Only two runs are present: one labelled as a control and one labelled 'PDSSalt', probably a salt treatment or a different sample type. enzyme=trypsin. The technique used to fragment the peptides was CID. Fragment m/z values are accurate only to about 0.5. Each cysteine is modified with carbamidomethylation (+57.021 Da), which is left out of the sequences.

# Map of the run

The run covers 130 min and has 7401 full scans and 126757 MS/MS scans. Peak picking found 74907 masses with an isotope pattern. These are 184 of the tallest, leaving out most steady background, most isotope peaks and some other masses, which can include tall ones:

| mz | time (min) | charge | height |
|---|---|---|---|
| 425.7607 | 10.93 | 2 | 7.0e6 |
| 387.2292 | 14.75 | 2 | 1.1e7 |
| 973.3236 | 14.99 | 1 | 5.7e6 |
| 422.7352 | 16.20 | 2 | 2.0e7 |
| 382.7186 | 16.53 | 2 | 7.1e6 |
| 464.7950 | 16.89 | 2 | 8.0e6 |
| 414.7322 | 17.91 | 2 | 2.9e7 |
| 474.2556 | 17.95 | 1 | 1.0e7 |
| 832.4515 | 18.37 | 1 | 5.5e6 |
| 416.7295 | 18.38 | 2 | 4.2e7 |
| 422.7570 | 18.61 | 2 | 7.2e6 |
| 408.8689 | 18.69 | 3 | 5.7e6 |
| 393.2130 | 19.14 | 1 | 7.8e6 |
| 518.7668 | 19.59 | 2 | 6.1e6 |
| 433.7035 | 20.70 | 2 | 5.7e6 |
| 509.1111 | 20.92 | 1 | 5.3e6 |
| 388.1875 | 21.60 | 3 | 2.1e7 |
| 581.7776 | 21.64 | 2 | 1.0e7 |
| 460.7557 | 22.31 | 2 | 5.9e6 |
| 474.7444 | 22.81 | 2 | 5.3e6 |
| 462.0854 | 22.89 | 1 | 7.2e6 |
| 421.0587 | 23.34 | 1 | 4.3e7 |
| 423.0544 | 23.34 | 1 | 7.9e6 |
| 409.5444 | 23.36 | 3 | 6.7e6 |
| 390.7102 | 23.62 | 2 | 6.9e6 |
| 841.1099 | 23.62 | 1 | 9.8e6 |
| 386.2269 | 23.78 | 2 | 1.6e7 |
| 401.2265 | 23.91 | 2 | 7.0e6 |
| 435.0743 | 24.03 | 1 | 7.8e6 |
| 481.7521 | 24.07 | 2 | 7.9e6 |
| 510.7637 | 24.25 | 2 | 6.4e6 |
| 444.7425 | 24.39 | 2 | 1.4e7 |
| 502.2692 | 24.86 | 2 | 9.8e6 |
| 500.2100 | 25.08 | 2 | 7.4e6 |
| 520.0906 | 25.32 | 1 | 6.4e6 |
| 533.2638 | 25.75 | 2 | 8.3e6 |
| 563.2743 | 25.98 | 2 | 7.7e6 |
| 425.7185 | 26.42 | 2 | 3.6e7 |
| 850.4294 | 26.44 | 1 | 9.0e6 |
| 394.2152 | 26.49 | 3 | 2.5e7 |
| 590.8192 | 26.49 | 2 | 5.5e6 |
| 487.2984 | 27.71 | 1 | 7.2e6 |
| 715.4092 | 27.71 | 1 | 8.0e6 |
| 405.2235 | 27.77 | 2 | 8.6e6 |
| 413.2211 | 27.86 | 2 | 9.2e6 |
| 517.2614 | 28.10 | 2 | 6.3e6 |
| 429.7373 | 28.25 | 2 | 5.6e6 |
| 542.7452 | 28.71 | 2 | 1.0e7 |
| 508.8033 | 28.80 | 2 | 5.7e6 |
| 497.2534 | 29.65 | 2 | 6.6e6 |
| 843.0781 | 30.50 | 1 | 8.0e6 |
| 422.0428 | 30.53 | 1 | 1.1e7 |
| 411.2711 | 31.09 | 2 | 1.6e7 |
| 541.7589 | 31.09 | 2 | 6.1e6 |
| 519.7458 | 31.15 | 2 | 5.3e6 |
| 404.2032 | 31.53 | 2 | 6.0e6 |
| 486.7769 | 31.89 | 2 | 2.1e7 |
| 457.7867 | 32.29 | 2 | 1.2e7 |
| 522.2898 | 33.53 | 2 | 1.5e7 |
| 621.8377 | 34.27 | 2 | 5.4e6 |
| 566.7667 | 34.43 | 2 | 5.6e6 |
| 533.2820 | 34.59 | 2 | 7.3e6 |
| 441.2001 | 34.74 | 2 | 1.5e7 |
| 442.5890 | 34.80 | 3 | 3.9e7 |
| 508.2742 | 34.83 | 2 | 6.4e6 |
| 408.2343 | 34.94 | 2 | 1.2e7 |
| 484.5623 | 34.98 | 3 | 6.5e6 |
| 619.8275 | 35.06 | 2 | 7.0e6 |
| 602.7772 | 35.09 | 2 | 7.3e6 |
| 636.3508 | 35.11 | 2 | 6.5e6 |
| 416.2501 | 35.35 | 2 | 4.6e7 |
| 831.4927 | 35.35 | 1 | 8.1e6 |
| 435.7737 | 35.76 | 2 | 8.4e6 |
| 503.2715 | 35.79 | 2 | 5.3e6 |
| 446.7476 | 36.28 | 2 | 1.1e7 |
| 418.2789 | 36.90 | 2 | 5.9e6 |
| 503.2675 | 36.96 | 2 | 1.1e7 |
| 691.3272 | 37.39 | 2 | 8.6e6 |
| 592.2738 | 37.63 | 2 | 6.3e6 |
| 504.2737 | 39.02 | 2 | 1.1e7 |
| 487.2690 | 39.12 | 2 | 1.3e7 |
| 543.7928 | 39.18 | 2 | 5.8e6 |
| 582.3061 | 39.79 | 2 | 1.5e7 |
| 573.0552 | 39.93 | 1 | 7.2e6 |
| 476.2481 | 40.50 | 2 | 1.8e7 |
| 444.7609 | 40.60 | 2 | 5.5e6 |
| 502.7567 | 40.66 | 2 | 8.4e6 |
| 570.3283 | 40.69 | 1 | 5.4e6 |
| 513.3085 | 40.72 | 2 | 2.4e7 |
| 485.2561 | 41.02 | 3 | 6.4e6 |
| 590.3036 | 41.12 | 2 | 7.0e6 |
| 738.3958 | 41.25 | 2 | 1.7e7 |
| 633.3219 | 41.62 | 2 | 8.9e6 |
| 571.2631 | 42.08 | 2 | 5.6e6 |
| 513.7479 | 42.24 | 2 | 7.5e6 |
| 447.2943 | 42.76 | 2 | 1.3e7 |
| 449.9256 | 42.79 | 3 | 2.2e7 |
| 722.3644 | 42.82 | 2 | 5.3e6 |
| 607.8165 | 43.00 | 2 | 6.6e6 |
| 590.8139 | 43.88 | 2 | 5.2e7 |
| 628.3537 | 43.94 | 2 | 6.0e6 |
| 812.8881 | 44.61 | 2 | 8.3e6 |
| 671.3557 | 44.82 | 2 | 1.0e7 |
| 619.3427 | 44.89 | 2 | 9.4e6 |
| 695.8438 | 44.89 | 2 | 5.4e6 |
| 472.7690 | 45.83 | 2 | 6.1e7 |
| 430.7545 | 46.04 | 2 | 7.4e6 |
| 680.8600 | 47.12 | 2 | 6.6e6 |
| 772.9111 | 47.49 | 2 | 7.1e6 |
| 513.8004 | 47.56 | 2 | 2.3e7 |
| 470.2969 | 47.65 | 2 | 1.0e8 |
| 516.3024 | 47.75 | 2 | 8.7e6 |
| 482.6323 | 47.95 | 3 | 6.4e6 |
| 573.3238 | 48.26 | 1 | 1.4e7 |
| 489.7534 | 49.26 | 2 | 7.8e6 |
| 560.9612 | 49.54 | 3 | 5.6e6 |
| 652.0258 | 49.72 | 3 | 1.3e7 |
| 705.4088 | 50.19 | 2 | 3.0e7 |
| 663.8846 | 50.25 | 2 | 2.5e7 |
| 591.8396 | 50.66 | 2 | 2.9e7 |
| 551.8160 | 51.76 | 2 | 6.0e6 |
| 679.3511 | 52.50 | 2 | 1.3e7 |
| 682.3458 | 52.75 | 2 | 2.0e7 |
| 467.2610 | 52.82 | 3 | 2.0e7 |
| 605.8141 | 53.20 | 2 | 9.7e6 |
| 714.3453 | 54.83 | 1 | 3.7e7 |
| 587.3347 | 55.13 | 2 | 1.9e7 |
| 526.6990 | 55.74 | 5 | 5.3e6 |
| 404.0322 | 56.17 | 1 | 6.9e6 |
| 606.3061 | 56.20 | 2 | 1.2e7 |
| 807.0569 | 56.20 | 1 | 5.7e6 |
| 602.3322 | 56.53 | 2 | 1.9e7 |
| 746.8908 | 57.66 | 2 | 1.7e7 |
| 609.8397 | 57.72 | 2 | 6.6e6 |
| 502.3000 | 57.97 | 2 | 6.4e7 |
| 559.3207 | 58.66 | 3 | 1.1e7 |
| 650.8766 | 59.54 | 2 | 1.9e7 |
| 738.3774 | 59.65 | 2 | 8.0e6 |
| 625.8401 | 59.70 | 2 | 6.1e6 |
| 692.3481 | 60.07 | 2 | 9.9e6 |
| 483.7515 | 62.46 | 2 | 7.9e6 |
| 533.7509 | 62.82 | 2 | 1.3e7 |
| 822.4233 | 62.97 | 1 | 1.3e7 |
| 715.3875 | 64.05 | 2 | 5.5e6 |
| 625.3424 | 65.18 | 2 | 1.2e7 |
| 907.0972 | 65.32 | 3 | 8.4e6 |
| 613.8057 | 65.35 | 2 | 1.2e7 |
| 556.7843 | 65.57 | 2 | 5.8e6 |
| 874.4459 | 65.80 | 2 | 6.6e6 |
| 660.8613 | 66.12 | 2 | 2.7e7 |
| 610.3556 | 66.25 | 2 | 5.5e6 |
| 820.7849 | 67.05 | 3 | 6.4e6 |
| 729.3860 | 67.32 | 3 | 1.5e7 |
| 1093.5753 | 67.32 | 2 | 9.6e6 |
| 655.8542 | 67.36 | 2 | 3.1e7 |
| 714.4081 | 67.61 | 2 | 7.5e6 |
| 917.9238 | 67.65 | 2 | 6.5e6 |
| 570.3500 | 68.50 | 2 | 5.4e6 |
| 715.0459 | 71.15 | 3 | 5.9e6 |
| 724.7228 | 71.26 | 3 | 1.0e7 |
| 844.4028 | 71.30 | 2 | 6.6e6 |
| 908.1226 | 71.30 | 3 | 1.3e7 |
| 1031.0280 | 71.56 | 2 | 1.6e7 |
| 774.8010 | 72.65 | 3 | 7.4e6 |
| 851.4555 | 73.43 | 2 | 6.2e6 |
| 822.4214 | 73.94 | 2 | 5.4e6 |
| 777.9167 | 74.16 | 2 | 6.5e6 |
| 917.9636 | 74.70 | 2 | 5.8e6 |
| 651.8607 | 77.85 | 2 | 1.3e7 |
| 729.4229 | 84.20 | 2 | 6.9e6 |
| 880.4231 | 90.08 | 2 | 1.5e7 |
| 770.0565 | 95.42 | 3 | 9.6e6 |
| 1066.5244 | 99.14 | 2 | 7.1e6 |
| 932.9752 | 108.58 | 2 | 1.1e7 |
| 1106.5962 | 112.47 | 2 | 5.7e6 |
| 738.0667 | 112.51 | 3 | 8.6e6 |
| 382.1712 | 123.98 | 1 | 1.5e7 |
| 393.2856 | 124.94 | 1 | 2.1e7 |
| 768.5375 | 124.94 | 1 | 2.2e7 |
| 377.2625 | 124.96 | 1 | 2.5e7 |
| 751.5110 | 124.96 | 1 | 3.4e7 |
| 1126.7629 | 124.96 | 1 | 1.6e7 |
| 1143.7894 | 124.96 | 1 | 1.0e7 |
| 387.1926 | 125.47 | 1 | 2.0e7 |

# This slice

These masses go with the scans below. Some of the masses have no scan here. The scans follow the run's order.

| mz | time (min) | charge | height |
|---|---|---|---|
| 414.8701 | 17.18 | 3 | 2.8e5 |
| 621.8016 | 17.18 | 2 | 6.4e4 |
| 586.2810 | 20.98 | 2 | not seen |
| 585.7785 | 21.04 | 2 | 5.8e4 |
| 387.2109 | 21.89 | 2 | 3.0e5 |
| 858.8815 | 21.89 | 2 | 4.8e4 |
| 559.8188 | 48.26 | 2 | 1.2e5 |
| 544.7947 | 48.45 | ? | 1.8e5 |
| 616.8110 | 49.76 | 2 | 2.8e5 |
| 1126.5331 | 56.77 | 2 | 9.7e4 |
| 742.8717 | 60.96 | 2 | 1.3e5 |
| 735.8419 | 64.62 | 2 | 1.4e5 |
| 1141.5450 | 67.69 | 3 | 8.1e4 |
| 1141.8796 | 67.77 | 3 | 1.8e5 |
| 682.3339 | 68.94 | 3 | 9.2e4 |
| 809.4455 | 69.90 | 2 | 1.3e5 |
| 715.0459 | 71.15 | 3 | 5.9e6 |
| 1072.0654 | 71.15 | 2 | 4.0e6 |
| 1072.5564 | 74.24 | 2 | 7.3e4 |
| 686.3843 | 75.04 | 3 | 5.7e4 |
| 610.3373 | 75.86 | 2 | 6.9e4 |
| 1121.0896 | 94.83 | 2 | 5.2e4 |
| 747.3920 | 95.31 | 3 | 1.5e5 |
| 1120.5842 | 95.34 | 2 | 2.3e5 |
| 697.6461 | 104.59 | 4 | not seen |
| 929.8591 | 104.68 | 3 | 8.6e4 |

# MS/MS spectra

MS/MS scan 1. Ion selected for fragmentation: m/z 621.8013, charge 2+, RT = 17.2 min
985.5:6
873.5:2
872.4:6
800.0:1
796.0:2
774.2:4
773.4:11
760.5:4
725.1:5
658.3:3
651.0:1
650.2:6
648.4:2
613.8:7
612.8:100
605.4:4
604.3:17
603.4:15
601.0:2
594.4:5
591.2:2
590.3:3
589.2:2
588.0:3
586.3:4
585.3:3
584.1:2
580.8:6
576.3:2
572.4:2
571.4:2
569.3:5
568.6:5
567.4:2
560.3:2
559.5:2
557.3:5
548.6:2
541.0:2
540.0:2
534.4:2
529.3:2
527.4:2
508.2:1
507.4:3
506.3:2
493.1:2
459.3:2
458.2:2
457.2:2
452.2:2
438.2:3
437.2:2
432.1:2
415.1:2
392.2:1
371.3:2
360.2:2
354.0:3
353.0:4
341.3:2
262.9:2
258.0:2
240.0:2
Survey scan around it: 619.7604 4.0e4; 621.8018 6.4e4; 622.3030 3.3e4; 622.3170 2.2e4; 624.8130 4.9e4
Rank 1: EQLVDEHASSK
Posterior probability: 0.99
Other candidates: nothing close
Assigned peaks:
529.3: y5
658.3: y6
773.4: y7
872.4: y8
985.5: y9
585.3: b5
452.2: b4-H2O
567.4: b5-H2O
612.8: precursor-H2O++
873.5: y8 isotope

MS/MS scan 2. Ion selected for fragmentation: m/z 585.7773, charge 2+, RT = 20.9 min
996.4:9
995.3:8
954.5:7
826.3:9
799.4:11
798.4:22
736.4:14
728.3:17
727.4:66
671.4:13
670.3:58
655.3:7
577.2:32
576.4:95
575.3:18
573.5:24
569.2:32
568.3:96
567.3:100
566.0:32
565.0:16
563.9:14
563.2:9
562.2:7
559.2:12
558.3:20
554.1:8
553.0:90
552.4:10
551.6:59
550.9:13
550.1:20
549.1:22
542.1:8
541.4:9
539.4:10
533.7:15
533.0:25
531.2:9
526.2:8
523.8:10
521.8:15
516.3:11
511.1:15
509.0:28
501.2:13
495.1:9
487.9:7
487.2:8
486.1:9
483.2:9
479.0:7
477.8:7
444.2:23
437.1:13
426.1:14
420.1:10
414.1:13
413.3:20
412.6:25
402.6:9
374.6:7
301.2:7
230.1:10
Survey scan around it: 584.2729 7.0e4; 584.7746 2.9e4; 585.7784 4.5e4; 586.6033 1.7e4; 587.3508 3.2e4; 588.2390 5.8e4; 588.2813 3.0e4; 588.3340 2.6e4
Rank 1: GADEAGPGGGGGIR
Posterior probability: 0.99
Other candidates: nothing close
Assigned peaks:
516.3: y6
670.3: y8
727.4: y9
798.4: y10
521.8: y12++
444.2: b5
501.2: b6
655.3: b8
826.3: b11
996.4: b13
426.1: b5-H2O
483.2: b6-H2O
576.4: precursor-H2O++
671.4: y8 isotope
728.3: y9 isotope
799.4: y10 isotope

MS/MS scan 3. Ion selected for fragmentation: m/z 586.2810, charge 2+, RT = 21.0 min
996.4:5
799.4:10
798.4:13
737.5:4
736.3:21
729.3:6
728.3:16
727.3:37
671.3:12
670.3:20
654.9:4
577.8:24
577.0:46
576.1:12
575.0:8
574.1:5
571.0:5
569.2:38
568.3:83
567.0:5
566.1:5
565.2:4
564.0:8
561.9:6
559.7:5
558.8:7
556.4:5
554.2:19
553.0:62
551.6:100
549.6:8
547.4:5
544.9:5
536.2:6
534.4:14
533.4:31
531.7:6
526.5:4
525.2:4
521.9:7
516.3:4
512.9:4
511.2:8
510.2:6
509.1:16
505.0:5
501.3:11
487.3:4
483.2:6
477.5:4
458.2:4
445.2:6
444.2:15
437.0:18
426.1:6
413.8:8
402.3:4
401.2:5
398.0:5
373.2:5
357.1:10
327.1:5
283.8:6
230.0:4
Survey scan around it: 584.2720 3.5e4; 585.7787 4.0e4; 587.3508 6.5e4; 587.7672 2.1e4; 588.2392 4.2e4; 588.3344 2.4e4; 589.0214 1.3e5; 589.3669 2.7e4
Rank 1: GADEAGPGGGGGIR at M+1
Posterior probability: 0.99
Other candidates: nothing close
Assigned peaks:
516.3: y6
670.3: y8
727.3: y9
798.4: y10
373.2: b4
444.2: b5
501.3: b6
996.4: b13
426.1: b5-H2O
483.2: b6-H2O
577.0: precursor-H2O++
445.2: b5 isotope
728.3: y9 isotope

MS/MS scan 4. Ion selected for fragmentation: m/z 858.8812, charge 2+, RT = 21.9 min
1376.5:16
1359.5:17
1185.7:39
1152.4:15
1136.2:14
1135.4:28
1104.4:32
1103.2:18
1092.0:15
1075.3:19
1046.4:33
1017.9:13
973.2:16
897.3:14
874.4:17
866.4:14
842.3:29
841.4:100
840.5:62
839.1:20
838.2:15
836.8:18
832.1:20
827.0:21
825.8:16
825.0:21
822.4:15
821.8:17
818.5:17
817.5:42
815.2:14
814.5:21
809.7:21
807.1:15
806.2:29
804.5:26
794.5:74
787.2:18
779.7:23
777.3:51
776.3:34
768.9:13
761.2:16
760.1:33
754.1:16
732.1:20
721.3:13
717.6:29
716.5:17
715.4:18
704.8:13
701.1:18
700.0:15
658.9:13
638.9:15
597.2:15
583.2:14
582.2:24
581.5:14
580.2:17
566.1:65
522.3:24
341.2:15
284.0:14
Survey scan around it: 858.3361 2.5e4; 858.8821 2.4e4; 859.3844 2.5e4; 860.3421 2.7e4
Rank 1: GQENNQGDGGYGQAPPK
Posterior probability: 0.90
Other candidates: nothing close
Assigned peaks:
341.2: y3
597.2: y6
760.1: y7
817.5: y8
874.4: y9
1046.4: y11
1376.5: b14
522.3: y5-H2O
580.2: y6-NH3
1103.2: b11-NH3
1359.5: b14-NH3
761.2: y7 isotope
818.5: y8 isotope

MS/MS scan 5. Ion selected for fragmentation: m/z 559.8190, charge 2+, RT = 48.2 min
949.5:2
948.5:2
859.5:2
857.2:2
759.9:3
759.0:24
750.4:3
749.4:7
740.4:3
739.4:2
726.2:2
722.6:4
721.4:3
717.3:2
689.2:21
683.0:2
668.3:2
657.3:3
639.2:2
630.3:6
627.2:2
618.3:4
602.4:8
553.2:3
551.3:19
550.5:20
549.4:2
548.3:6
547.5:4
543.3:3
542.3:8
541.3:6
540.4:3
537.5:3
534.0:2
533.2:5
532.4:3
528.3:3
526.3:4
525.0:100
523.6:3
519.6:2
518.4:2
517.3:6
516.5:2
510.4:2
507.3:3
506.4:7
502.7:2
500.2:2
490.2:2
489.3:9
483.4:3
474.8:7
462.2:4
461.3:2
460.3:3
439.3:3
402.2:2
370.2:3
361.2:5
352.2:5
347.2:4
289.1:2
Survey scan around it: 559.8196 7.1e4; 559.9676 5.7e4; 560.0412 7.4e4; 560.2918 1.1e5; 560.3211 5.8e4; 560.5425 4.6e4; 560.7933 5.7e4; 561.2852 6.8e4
Rank 1: AVAQFISINR
Posterior probability: 0.99
Other candidates: nothing close
Assigned peaks:
289.1: y2
402.2: y3
489.3: y4
602.4: y5
749.4: y6
948.5: y8
370.2: b4
517.3: b5
630.3: b6
717.3: b7
859.5: y7-H2O
352.2: b4-H2O
500.2: b5-NH3
550.5: precursor-H2O++
490.2: y4 isotope
518.4: b5 isotope
750.4: y6 isotope
949.5: y8 isotope

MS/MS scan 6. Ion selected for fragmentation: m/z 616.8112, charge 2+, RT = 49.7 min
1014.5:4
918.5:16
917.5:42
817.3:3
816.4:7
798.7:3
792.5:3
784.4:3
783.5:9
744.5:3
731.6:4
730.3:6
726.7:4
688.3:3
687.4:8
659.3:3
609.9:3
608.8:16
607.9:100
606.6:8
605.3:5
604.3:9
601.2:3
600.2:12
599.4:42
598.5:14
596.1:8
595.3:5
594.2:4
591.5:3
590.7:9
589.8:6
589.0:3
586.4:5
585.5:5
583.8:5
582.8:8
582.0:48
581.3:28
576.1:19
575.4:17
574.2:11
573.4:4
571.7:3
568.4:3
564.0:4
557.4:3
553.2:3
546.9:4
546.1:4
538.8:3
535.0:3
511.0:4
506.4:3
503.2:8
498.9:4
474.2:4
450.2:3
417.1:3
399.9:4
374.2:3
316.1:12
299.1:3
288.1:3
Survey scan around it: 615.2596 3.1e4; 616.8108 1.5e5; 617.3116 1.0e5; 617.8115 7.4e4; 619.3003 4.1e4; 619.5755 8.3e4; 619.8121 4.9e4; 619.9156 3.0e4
Rank 1: WETEIAENLK
Posterior probability: 0.99
Other candidates: nothing close
Assigned peaks:
374.2: y3
503.2: y4
574.2: y5
687.4: y6
816.4: y7
917.5: y8
316.1: b2
417.1: b3
546.1: b4
659.3: b5
730.3: b6
288.1: a2
607.9: precursor-H2O++
688.3: y6 isotope
817.3: y7 isotope
918.5: y8 isotope

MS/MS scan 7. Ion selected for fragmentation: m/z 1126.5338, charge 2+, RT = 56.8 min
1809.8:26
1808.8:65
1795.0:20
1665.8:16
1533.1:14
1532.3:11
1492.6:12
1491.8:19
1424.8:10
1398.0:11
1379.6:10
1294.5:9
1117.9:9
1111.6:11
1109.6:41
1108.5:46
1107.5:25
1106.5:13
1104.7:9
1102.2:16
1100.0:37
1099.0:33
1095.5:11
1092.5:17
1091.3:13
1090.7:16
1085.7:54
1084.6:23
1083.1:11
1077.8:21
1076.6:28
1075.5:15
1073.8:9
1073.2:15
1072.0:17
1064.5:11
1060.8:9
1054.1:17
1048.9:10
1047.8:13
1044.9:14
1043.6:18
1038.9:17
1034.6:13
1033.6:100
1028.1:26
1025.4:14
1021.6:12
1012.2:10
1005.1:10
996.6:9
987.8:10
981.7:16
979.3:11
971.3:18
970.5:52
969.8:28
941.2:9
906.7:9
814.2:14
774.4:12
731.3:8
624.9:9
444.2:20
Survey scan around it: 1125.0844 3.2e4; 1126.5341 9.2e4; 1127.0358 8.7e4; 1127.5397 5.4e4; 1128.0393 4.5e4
Rank 1: ADRDESSPYAAMLASQDVAVR
Posterior probability: 0.99
Other candidates: nothing close
Assigned peaks:
444.2: y4
774.4: y7
1491.8: y14
1665.8: y16
1795.0: y17
1033.6: y19++
1091.3: y20++
1021.6: b9
1092.5: b10
1294.5: b12
1808.8: b17
1075.5: b10-NH3
1064.5: a10
1379.6: a13
1492.6: y14 isotope
1809.8: b17 isotope

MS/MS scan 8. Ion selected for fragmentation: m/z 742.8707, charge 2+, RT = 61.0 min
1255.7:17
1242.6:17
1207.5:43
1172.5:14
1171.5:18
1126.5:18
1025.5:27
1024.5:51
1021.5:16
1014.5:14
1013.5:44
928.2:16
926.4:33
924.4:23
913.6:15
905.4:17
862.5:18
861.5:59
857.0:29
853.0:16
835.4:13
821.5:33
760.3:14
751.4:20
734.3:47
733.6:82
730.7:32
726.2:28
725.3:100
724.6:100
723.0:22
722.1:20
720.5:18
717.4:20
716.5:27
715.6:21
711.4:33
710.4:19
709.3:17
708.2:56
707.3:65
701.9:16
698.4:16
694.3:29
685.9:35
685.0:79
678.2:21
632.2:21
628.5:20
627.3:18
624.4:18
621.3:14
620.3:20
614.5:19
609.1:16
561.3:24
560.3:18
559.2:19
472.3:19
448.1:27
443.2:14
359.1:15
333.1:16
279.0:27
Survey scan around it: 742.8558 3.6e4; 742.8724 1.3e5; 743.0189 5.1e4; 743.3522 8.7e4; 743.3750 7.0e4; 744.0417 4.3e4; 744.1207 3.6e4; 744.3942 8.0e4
Rank 1: ELAFYTQALDGTR
Posterior probability: 0.99
Other candidates: nothing close
Assigned peaks:
333.1: y3
448.1: y4
561.3: y5
632.2: y6
760.3: y7
861.5: y8
1024.5: y9
1171.5: y10
1242.6: y11
624.4: b5
725.3: b6
924.4: b8
443.2: b4-H2O
707.3: b6-H2O
835.4: b7-H2O
733.6: precursor-H2O++
726.2: b6 isotope
862.5: y8 isotope
1025.5: y9 isotope
1172.5: y10 isotope

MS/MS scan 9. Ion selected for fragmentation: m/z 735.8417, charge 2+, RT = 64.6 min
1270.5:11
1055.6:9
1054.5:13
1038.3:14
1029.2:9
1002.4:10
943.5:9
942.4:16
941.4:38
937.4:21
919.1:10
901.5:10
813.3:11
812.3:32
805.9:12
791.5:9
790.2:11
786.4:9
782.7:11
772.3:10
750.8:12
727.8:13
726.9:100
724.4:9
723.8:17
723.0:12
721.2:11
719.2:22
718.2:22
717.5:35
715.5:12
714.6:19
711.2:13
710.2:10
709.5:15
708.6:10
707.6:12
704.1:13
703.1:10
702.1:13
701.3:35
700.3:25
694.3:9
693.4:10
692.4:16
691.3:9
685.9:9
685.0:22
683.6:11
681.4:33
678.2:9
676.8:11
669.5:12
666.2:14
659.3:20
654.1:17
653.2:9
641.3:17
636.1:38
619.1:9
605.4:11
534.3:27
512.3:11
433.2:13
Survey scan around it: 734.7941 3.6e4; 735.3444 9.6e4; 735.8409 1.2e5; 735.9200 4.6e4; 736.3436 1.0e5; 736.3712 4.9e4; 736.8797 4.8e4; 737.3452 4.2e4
Rank 1: SLSELEMFTEER
Posterior probability: 0.99
Other candidates: nothing close
Assigned peaks:
433.2: y3
534.3: y4
681.4: y5
812.3: y6
941.4: y7
1054.5: y8
1270.5: y10
636.1: y10++
692.4: y11++
659.3: b6
937.4: b8
512.3: b5-H2O
641.3: b6-H2O
772.3: b7-H2O
726.9: precursor-H2O++
813.3: y6 isotope
942.4: y7 isotope
1055.6: y8 isotope

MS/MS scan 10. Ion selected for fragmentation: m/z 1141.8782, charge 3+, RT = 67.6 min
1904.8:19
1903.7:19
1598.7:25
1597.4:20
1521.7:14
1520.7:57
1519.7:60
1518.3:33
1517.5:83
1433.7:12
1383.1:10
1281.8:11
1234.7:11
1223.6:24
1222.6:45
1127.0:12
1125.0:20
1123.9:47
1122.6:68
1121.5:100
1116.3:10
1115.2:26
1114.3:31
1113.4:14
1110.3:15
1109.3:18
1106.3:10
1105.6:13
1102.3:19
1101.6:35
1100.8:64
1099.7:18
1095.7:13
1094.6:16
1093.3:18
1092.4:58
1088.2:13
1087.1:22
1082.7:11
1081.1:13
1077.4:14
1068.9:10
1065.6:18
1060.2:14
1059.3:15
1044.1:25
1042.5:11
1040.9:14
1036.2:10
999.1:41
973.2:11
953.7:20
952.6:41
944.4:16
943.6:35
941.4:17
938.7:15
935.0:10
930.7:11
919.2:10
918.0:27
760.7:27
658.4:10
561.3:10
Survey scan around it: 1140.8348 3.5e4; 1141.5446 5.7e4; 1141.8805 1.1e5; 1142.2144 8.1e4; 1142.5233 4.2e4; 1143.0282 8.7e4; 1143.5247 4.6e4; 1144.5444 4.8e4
Rank 1: TQCPATSDFELSHSQTLPSITPPGSYTIQMK at M+1
Posterior probability: 0.85
Other candidates: none of these, probability 0.15
Assigned peaks:
1121.5: y10
561.3: y10++
1222.6: y11
1519.7: y14
1087.1: y20++
1281.8: y23++
1383.1: y25++
1517.5: y28++
1597.4: y29++
1903.7: b17
952.6: b17++
1100.8: b20++
943.6: b17-H2O++
1122.6: y10 isotope
1223.6: y11 isotope
1520.7: y14 isotope
1904.8: b17 isotope

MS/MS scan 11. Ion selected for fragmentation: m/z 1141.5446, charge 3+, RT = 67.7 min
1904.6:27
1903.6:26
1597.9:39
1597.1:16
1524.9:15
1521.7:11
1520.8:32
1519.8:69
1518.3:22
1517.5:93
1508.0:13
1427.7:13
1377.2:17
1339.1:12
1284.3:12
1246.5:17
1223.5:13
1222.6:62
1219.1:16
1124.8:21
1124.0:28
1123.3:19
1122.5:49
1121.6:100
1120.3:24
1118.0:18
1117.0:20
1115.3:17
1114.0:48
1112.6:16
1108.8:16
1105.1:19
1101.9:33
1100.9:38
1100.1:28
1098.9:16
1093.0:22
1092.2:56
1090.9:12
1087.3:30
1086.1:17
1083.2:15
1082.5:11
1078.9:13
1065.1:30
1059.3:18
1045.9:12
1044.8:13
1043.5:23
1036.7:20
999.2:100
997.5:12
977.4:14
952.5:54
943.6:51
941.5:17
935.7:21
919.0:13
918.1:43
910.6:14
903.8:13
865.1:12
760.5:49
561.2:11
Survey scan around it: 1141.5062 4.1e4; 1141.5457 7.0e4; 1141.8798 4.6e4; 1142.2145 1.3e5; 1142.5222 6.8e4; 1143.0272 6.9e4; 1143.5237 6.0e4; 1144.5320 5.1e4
Rank 1: TQCPATSDFELSHSQTLPSITPPGSYTIQMK
Posterior probability: 0.90
Other candidates: nothing close
Assigned peaks:
1121.6: y10
1222.6: y11
1519.8: y14
760.5: y14++
1043.5: y19++
1087.3: y20++
1339.1: y24++
1517.5: y28++
1597.1: y29++
952.5: b17++
1044.8: b19++
1100.9: b20++
1120.3: b10-NH3
943.6: b17-H2O++
1092.2: b20-H2O++
1122.5: y10 isotope
1223.5: y11 isotope
1520.8: y14 isotope

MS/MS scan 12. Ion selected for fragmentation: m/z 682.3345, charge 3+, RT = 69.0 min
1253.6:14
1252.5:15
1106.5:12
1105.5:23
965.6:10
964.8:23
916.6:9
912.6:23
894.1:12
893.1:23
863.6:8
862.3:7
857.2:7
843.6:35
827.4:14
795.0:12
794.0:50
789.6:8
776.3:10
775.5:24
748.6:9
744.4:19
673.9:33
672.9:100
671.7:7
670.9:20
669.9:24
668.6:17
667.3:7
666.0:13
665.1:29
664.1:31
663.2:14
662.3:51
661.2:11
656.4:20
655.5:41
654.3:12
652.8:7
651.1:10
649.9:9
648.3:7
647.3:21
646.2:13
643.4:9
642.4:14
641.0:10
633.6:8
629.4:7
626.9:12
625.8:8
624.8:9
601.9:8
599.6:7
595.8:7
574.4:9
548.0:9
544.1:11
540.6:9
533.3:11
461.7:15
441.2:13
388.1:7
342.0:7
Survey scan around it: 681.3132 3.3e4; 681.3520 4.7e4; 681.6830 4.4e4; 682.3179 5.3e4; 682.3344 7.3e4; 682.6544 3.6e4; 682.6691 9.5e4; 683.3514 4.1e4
Rank 1: EMVVVHPDSEFLEDITGK
Posterior probability: 0.99
Other candidates: nothing close
Assigned peaks:
533.3: y5
662.3: y6
775.5: y7
744.4: y13++
794.0: y14++
843.6: y15++
893.1: y16++
595.8: y16+++
441.2: b4-H2O
912.6: b16-H2O++
663.2: y6 isotope
776.3: y7 isotope

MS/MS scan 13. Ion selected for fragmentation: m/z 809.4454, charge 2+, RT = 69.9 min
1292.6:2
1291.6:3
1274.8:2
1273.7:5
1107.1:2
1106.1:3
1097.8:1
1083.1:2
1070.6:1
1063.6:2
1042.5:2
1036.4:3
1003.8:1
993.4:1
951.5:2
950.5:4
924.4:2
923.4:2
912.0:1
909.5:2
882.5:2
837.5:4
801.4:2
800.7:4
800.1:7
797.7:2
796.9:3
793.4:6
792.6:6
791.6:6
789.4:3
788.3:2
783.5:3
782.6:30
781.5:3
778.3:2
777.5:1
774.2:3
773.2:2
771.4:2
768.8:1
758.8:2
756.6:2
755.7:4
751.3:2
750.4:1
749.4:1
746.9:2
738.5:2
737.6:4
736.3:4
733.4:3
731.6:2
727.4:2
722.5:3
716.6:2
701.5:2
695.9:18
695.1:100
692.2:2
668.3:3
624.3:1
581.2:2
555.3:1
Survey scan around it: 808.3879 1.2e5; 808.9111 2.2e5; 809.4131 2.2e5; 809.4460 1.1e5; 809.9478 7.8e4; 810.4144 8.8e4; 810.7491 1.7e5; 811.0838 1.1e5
Rank 1: TDQPIILTGFSALNK
Posterior probability: 0.90
Other candidates: nothing close
Assigned peaks:
736.3: y7
837.5: y8
950.5: y9
1063.6: y10
1273.7: y12
701.5: y13++
668.3: b6
781.5: b7
951.5: y9 isotope
1274.8: y12 isotope

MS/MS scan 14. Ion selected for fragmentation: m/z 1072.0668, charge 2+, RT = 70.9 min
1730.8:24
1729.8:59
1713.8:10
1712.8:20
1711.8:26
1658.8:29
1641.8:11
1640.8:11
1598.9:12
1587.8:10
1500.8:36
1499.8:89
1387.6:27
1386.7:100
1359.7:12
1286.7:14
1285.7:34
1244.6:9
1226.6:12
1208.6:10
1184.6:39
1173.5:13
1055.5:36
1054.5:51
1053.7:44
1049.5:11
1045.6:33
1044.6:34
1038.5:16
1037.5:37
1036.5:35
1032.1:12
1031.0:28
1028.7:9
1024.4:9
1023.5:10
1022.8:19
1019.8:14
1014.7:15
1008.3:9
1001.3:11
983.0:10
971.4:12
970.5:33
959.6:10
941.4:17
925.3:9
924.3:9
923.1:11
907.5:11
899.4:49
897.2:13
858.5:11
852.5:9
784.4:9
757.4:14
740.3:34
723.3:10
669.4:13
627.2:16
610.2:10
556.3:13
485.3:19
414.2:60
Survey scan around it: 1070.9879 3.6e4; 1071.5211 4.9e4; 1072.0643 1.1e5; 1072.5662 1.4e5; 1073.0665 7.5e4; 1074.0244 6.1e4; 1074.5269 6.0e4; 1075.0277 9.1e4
Rank 1: ANSASNVITTITADDLAAPGLK
Posterior probability: 0.99
Other candidates: nothing close
Assigned peaks:
414.2: y4
485.3: y5
556.3: y6
669.4: y7
784.4: y8
899.4: y9
970.5: y10
1184.6: y12
1285.7: y13
1386.7: y14
1499.8: y15
1598.9: y16
1036.5: y21++
757.4: b8
858.5: b9
1173.5: b12
1244.6: b13
1359.7: b14
1587.8: b16
1658.8: b17
1729.8: b18
627.2: b7-NH3
740.3: b8-NH3
941.4: b10-H2O
1226.6: b13-H2O
1640.8: b17-H2O
1711.8: b18-H2O
1054.5: b11-H2O or y11-NH3
971.4: y10 isotope
1286.7: y13 isotope
1387.6: y14 isotope
1500.8: y15 isotope
1641.8: b17-H2O isotope
1730.8: b18 isotope

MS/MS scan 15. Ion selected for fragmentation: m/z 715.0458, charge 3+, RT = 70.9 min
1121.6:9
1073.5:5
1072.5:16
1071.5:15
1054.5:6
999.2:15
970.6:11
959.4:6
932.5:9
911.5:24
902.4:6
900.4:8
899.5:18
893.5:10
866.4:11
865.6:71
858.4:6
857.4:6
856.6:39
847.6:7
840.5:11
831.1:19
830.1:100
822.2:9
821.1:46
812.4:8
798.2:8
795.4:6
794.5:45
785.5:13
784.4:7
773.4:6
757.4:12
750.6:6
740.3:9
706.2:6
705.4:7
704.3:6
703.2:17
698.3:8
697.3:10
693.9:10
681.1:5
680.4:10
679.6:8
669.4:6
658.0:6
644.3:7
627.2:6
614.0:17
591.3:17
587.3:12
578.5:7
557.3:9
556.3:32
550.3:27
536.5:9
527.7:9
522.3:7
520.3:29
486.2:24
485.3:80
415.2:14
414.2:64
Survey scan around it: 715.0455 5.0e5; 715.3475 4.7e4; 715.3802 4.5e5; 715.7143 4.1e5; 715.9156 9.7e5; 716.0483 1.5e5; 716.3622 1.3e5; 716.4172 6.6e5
Same neutral mass as scan 14, at another charge and at about the same time. Recurring here: that scan's b9, y4, y5, y6, y7, y8, y9 and y10.
Rank 1: ANSASNVITTITADDLAAPGLK
Posterior probability: 0.99
Other candidates: nothing close
Assigned peaks:
414.2: y4
485.3: y5
556.3: y6
669.4: y7
784.4: y8
899.5: y9
970.6: y10
1071.5: y11
536.5: y11++
693.9: y14++
750.6: y15++
644.3: b7
757.4: b8
858.4: b9
959.4: b10
1072.5: b11
587.3: b12++
680.4: b14++
794.5: b16++
830.1: b17++
865.6: b18++
999.2: b21++
627.2: b7-NH3
740.3: b8-NH3
840.5: b9-H2O
614.0: b13-H2O++
785.5: b16-H2O++
821.1: b17-H2O++
856.6: b18-H2O++ or y17++
415.2: y4 isotope
486.2: y5 isotope
557.3: y6 isotope
1073.5: b11 isotope

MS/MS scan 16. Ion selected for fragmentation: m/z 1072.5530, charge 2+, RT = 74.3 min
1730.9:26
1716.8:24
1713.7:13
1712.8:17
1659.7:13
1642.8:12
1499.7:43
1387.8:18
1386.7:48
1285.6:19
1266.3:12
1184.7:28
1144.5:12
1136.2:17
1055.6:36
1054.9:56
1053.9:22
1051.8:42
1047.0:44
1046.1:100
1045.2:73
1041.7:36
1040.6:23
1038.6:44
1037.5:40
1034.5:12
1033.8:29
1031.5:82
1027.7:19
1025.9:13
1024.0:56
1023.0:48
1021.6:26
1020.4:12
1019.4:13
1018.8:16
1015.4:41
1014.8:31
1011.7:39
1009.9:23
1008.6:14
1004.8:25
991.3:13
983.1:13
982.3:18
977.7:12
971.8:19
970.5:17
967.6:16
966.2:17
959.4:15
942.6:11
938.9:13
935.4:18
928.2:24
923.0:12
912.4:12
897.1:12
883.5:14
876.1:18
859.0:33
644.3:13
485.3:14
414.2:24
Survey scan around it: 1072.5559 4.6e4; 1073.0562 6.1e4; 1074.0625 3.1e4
Rank 1: ANSASN[+0.9840]VITTITADDLAAPGLK
Posterior probability: 0.50
Other candidates: AN[+0.9840]SASNVITTITADDLAAPGLK, probability 0.35; none of these, probability 0.15
The site of the modification is ambiguous.
Assigned peaks (top candidate):
485.3: y5
970.5: y10
1184.7: y12
1285.6: y13
1386.7: y14
1499.7: y15
1037.5: y21++
1659.7: b17
1730.9: b18
942.6: b10-H2O
1642.8: b17-NH3
1712.8: b18-H2O
414.2: y4 or b5-NH3
1387.8: y14 isotope

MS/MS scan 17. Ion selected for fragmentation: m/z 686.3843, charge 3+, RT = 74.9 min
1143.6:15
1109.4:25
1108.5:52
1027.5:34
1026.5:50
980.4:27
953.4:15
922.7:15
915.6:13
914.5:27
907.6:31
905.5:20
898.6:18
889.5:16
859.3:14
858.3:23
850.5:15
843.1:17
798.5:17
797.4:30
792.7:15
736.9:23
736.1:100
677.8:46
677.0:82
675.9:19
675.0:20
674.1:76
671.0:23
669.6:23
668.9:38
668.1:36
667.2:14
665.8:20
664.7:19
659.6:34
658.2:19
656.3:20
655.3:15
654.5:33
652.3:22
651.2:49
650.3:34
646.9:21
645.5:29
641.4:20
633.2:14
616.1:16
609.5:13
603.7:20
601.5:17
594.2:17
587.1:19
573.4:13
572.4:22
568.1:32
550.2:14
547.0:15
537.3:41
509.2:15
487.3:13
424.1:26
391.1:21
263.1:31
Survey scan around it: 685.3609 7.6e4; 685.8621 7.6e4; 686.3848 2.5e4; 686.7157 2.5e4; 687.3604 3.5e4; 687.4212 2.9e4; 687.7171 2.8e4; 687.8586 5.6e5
Rank 1: EIETLYSKPVVFYLLNK at M+1
Posterior probability: 0.99
Other candidates: nothing close
Assigned peaks:
487.3: y4
650.3: y5
797.4: y6
547.0: y9++
654.5: y11++
736.1: y12++
792.7: y13++
843.1: y14++
907.6: y15++
889.5: b15-H2O++
898.6: b15++ or y15-H2O++
798.5: y6 isotope

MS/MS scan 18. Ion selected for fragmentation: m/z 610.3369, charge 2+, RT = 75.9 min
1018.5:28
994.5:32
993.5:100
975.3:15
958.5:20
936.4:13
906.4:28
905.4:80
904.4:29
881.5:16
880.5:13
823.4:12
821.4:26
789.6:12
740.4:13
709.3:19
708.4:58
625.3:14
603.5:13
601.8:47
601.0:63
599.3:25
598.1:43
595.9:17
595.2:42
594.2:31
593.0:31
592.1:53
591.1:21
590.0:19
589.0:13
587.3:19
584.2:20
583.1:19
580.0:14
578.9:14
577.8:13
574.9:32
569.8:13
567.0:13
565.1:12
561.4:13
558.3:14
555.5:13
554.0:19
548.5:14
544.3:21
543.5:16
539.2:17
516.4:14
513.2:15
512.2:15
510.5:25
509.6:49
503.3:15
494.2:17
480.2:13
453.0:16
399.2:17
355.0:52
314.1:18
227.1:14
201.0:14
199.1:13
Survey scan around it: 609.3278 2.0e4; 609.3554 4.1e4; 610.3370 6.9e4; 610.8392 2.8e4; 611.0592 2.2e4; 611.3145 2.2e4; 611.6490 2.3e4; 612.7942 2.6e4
Rank 1: LLGDLLDFSAR
Posterior probability: 0.99
Other candidates: nothing close
Assigned peaks:
480.2: y4
595.2: y5
708.4: y6
355.0: y6++
821.4: y7
936.4: y8
993.5: y9
554.0: y10++
227.1: b2
399.2: b4
512.2: b5
625.3: b6
740.4: b7
494.2: b5-H2O
199.1: a2
601.0: precursor-H2O++
709.3: y6 isotope
994.5: y9 isotope

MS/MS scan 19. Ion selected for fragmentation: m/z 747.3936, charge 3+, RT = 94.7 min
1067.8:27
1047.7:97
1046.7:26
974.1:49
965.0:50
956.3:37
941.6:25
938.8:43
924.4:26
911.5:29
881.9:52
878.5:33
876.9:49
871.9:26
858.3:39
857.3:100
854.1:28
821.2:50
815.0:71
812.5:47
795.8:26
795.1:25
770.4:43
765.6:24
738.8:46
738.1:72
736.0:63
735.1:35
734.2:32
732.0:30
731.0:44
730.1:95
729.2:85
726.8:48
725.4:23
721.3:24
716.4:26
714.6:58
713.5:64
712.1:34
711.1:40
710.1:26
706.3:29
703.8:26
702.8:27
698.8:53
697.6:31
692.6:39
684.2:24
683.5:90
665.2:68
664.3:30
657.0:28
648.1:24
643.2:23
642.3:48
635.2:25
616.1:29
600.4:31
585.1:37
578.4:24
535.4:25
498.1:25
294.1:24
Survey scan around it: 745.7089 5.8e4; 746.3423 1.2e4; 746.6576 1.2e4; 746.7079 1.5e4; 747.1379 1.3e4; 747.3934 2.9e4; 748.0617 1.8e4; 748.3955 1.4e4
Rank 1: VNVSELAVEELTVSEYLAFK
Posterior probability: 0.90
Other candidates: nothing close
Assigned peaks:
294.1: y2
770.4: y6
857.3: y7
642.3: b6
713.5: b7
812.5: b8
941.6: b9
692.6: b13++
736.0: b14++
881.9: b16++
938.8: b17++
974.1: b18++
1047.7: b19++
643.2: b6 isotope
858.3: y7 isotope

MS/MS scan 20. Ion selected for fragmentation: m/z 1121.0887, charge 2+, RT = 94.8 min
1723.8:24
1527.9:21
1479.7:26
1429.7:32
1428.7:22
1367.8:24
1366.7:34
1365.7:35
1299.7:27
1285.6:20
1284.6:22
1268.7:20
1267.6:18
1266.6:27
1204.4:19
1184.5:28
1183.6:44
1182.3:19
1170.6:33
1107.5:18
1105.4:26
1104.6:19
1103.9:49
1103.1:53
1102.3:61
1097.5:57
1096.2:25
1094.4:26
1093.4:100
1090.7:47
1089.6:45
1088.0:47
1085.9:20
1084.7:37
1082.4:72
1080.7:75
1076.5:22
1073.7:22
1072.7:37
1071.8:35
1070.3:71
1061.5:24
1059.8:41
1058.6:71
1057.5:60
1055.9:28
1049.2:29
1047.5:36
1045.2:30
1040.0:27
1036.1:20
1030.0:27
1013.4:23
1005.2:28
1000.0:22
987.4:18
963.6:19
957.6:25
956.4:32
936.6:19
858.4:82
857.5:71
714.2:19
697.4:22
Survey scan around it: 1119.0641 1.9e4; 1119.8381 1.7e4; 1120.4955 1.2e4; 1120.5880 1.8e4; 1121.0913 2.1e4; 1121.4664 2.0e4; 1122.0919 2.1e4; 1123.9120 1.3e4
Rank 1: VNVSELAVEELTVSEYLAFK at M+1
Posterior probability: 0.90
Other candidates: nothing close
Assigned peaks:
857.5: y7
956.4: y8
1057.5: y9
1170.6: y10
1299.7: y11
1428.7: y12
1527.9: y13
1183.6: b11
1284.6: b12
1005.2: y18-H2O++
1266.6: b12-H2O
957.6: y8 isotope
1184.5: b11 isotope
1285.6: b12 isotope

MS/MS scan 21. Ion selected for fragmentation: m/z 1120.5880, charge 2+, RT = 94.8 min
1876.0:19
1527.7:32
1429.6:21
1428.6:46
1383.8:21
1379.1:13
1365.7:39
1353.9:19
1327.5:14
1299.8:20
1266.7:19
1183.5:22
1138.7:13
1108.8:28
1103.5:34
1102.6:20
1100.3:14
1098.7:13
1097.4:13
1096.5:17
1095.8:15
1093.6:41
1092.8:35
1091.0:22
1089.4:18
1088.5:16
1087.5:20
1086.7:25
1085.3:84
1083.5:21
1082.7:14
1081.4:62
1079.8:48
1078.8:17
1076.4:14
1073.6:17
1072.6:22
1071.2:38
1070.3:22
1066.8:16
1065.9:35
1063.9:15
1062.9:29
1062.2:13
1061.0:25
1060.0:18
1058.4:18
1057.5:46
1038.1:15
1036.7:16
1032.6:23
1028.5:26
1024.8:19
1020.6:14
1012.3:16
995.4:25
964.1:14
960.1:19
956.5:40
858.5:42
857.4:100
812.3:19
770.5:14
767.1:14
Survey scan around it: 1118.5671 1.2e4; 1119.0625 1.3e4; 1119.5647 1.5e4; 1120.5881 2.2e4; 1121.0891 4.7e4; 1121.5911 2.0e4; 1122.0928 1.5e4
Rank 1: VNVSELAVEELTVSEYLAFK
Posterior probability: 0.99
Other candidates: nothing close
Assigned peaks:
857.4: y7
956.5: y8
1057.5: y9
1428.6: y12
1527.7: y13
1071.2: y19++
812.3: b8
1070.3: b10
1183.5: b11
1383.8: b13
1876.0: b17
1266.7: b12-H2O
1365.7: b13-H2O
858.5: y7 isotope
1058.4: y9 isotope
1429.6: y12 isotope

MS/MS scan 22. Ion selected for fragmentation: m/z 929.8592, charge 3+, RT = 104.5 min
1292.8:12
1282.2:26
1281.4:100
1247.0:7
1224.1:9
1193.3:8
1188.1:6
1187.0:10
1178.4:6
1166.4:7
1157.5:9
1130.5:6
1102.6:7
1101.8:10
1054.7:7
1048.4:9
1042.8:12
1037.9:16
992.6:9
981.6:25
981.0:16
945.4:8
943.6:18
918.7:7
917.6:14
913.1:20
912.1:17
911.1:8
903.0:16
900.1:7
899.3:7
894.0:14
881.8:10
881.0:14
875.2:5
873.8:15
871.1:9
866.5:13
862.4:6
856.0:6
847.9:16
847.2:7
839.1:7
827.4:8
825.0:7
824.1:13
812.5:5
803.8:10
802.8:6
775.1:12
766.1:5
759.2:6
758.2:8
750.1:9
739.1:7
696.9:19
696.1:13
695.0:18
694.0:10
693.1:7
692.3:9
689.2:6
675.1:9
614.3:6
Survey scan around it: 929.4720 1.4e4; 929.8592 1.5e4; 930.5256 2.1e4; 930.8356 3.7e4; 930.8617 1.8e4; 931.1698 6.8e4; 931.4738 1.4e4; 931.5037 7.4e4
Rank 1: LLDDEQLAELVAAHGAVVPLVGLLFGK
Posterior probability: 0.99
Other candidates: nothing close
Assigned peaks:
943.6: y9
1042.8: y10
775.1: y16++
881.0: y18++
981.0: y20++
1037.9: y21++
692.3: y21+++
1101.8: y22++
1166.4: y23++
1224.1: y24++
1281.4: y25++
827.4: b7
824.1: b16++
873.8: b17++
1292.8: b25++ or b12-H2O

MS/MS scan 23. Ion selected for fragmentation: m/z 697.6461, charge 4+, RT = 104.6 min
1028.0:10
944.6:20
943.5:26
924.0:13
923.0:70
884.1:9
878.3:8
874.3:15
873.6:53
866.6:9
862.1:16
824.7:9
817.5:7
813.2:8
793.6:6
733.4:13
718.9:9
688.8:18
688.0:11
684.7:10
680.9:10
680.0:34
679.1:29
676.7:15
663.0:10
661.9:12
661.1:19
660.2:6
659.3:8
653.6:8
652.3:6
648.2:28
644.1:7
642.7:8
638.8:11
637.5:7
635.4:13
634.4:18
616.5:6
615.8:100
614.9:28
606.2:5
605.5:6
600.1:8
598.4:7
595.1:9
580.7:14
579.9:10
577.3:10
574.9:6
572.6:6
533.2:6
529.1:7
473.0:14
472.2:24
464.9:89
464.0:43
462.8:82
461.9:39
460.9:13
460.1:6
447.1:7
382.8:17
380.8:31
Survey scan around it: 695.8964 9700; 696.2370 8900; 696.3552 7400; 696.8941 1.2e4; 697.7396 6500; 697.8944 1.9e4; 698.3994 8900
Rank 1: LLDDEQLAELVAAHGAVVPLVGLLFGK
Posterior probability: 0.90
Other candidates: nothing close
Assigned peaks:
577.3: y5
634.4: y6
733.4: y7
943.5: y9
472.2: y9++
824.7: y17++
873.6: b17++
923.0: b18++
1028.0: b20++
447.1: y4-NH3

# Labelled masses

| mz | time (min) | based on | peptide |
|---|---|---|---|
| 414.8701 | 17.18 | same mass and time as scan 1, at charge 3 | EQLVDEHASSK |
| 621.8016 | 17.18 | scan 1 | EQLVDEHASSK |
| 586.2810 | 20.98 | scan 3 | GADEAGPGGGGGIR at M+1 |
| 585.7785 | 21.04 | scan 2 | GADEAGPGGGGGIR |
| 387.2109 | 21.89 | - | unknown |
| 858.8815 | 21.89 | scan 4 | GQENNQGDGGYGQAPPK |
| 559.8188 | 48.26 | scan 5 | AVAQFISINR |
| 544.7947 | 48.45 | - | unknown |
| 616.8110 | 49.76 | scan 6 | WETEIAENLK |
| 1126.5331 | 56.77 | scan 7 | ADRDESSPYAAMLASQDVAVR |
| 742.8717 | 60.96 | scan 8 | ELAFYTQALDGTR |
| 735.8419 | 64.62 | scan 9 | SLSELEMFTEER |
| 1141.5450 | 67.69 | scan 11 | TQCPATSDFELSHSQTLPSITPPGSYTIQMK |
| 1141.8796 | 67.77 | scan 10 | TQCPATSDFELSHSQTLPSITPPGSYTIQMK at M+1 |
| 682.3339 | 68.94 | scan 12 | EMVVVHPDSEFLEDITGK |
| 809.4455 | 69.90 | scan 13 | TDQPIILTGFSALNK |
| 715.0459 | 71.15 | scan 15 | ANSASNVITTITADDLAAPGLK |
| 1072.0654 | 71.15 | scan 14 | ANSASNVITTITADDLAAPGLK |
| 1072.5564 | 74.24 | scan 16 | ANSASN[+0.9840]VITTITADDLAAPGLK (site uncertain) |
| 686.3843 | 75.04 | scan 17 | EIETLYSKPVVFYLLNK at M+1 |
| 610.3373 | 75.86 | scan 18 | LLGDLLDFSAR |
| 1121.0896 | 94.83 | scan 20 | VNVSELAVEELTVSEYLAFK at M+1 |
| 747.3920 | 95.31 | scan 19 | VNVSELAVEELTVSEYLAFK |
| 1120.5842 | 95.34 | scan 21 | VNVSELAVEELTVSEYLAFK |
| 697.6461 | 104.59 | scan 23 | LLDDEQLAELVAAHGAVVPLVGLLFGK |
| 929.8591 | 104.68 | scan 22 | LLDDEQLAELVAAHGAVVPLVGLLFGK |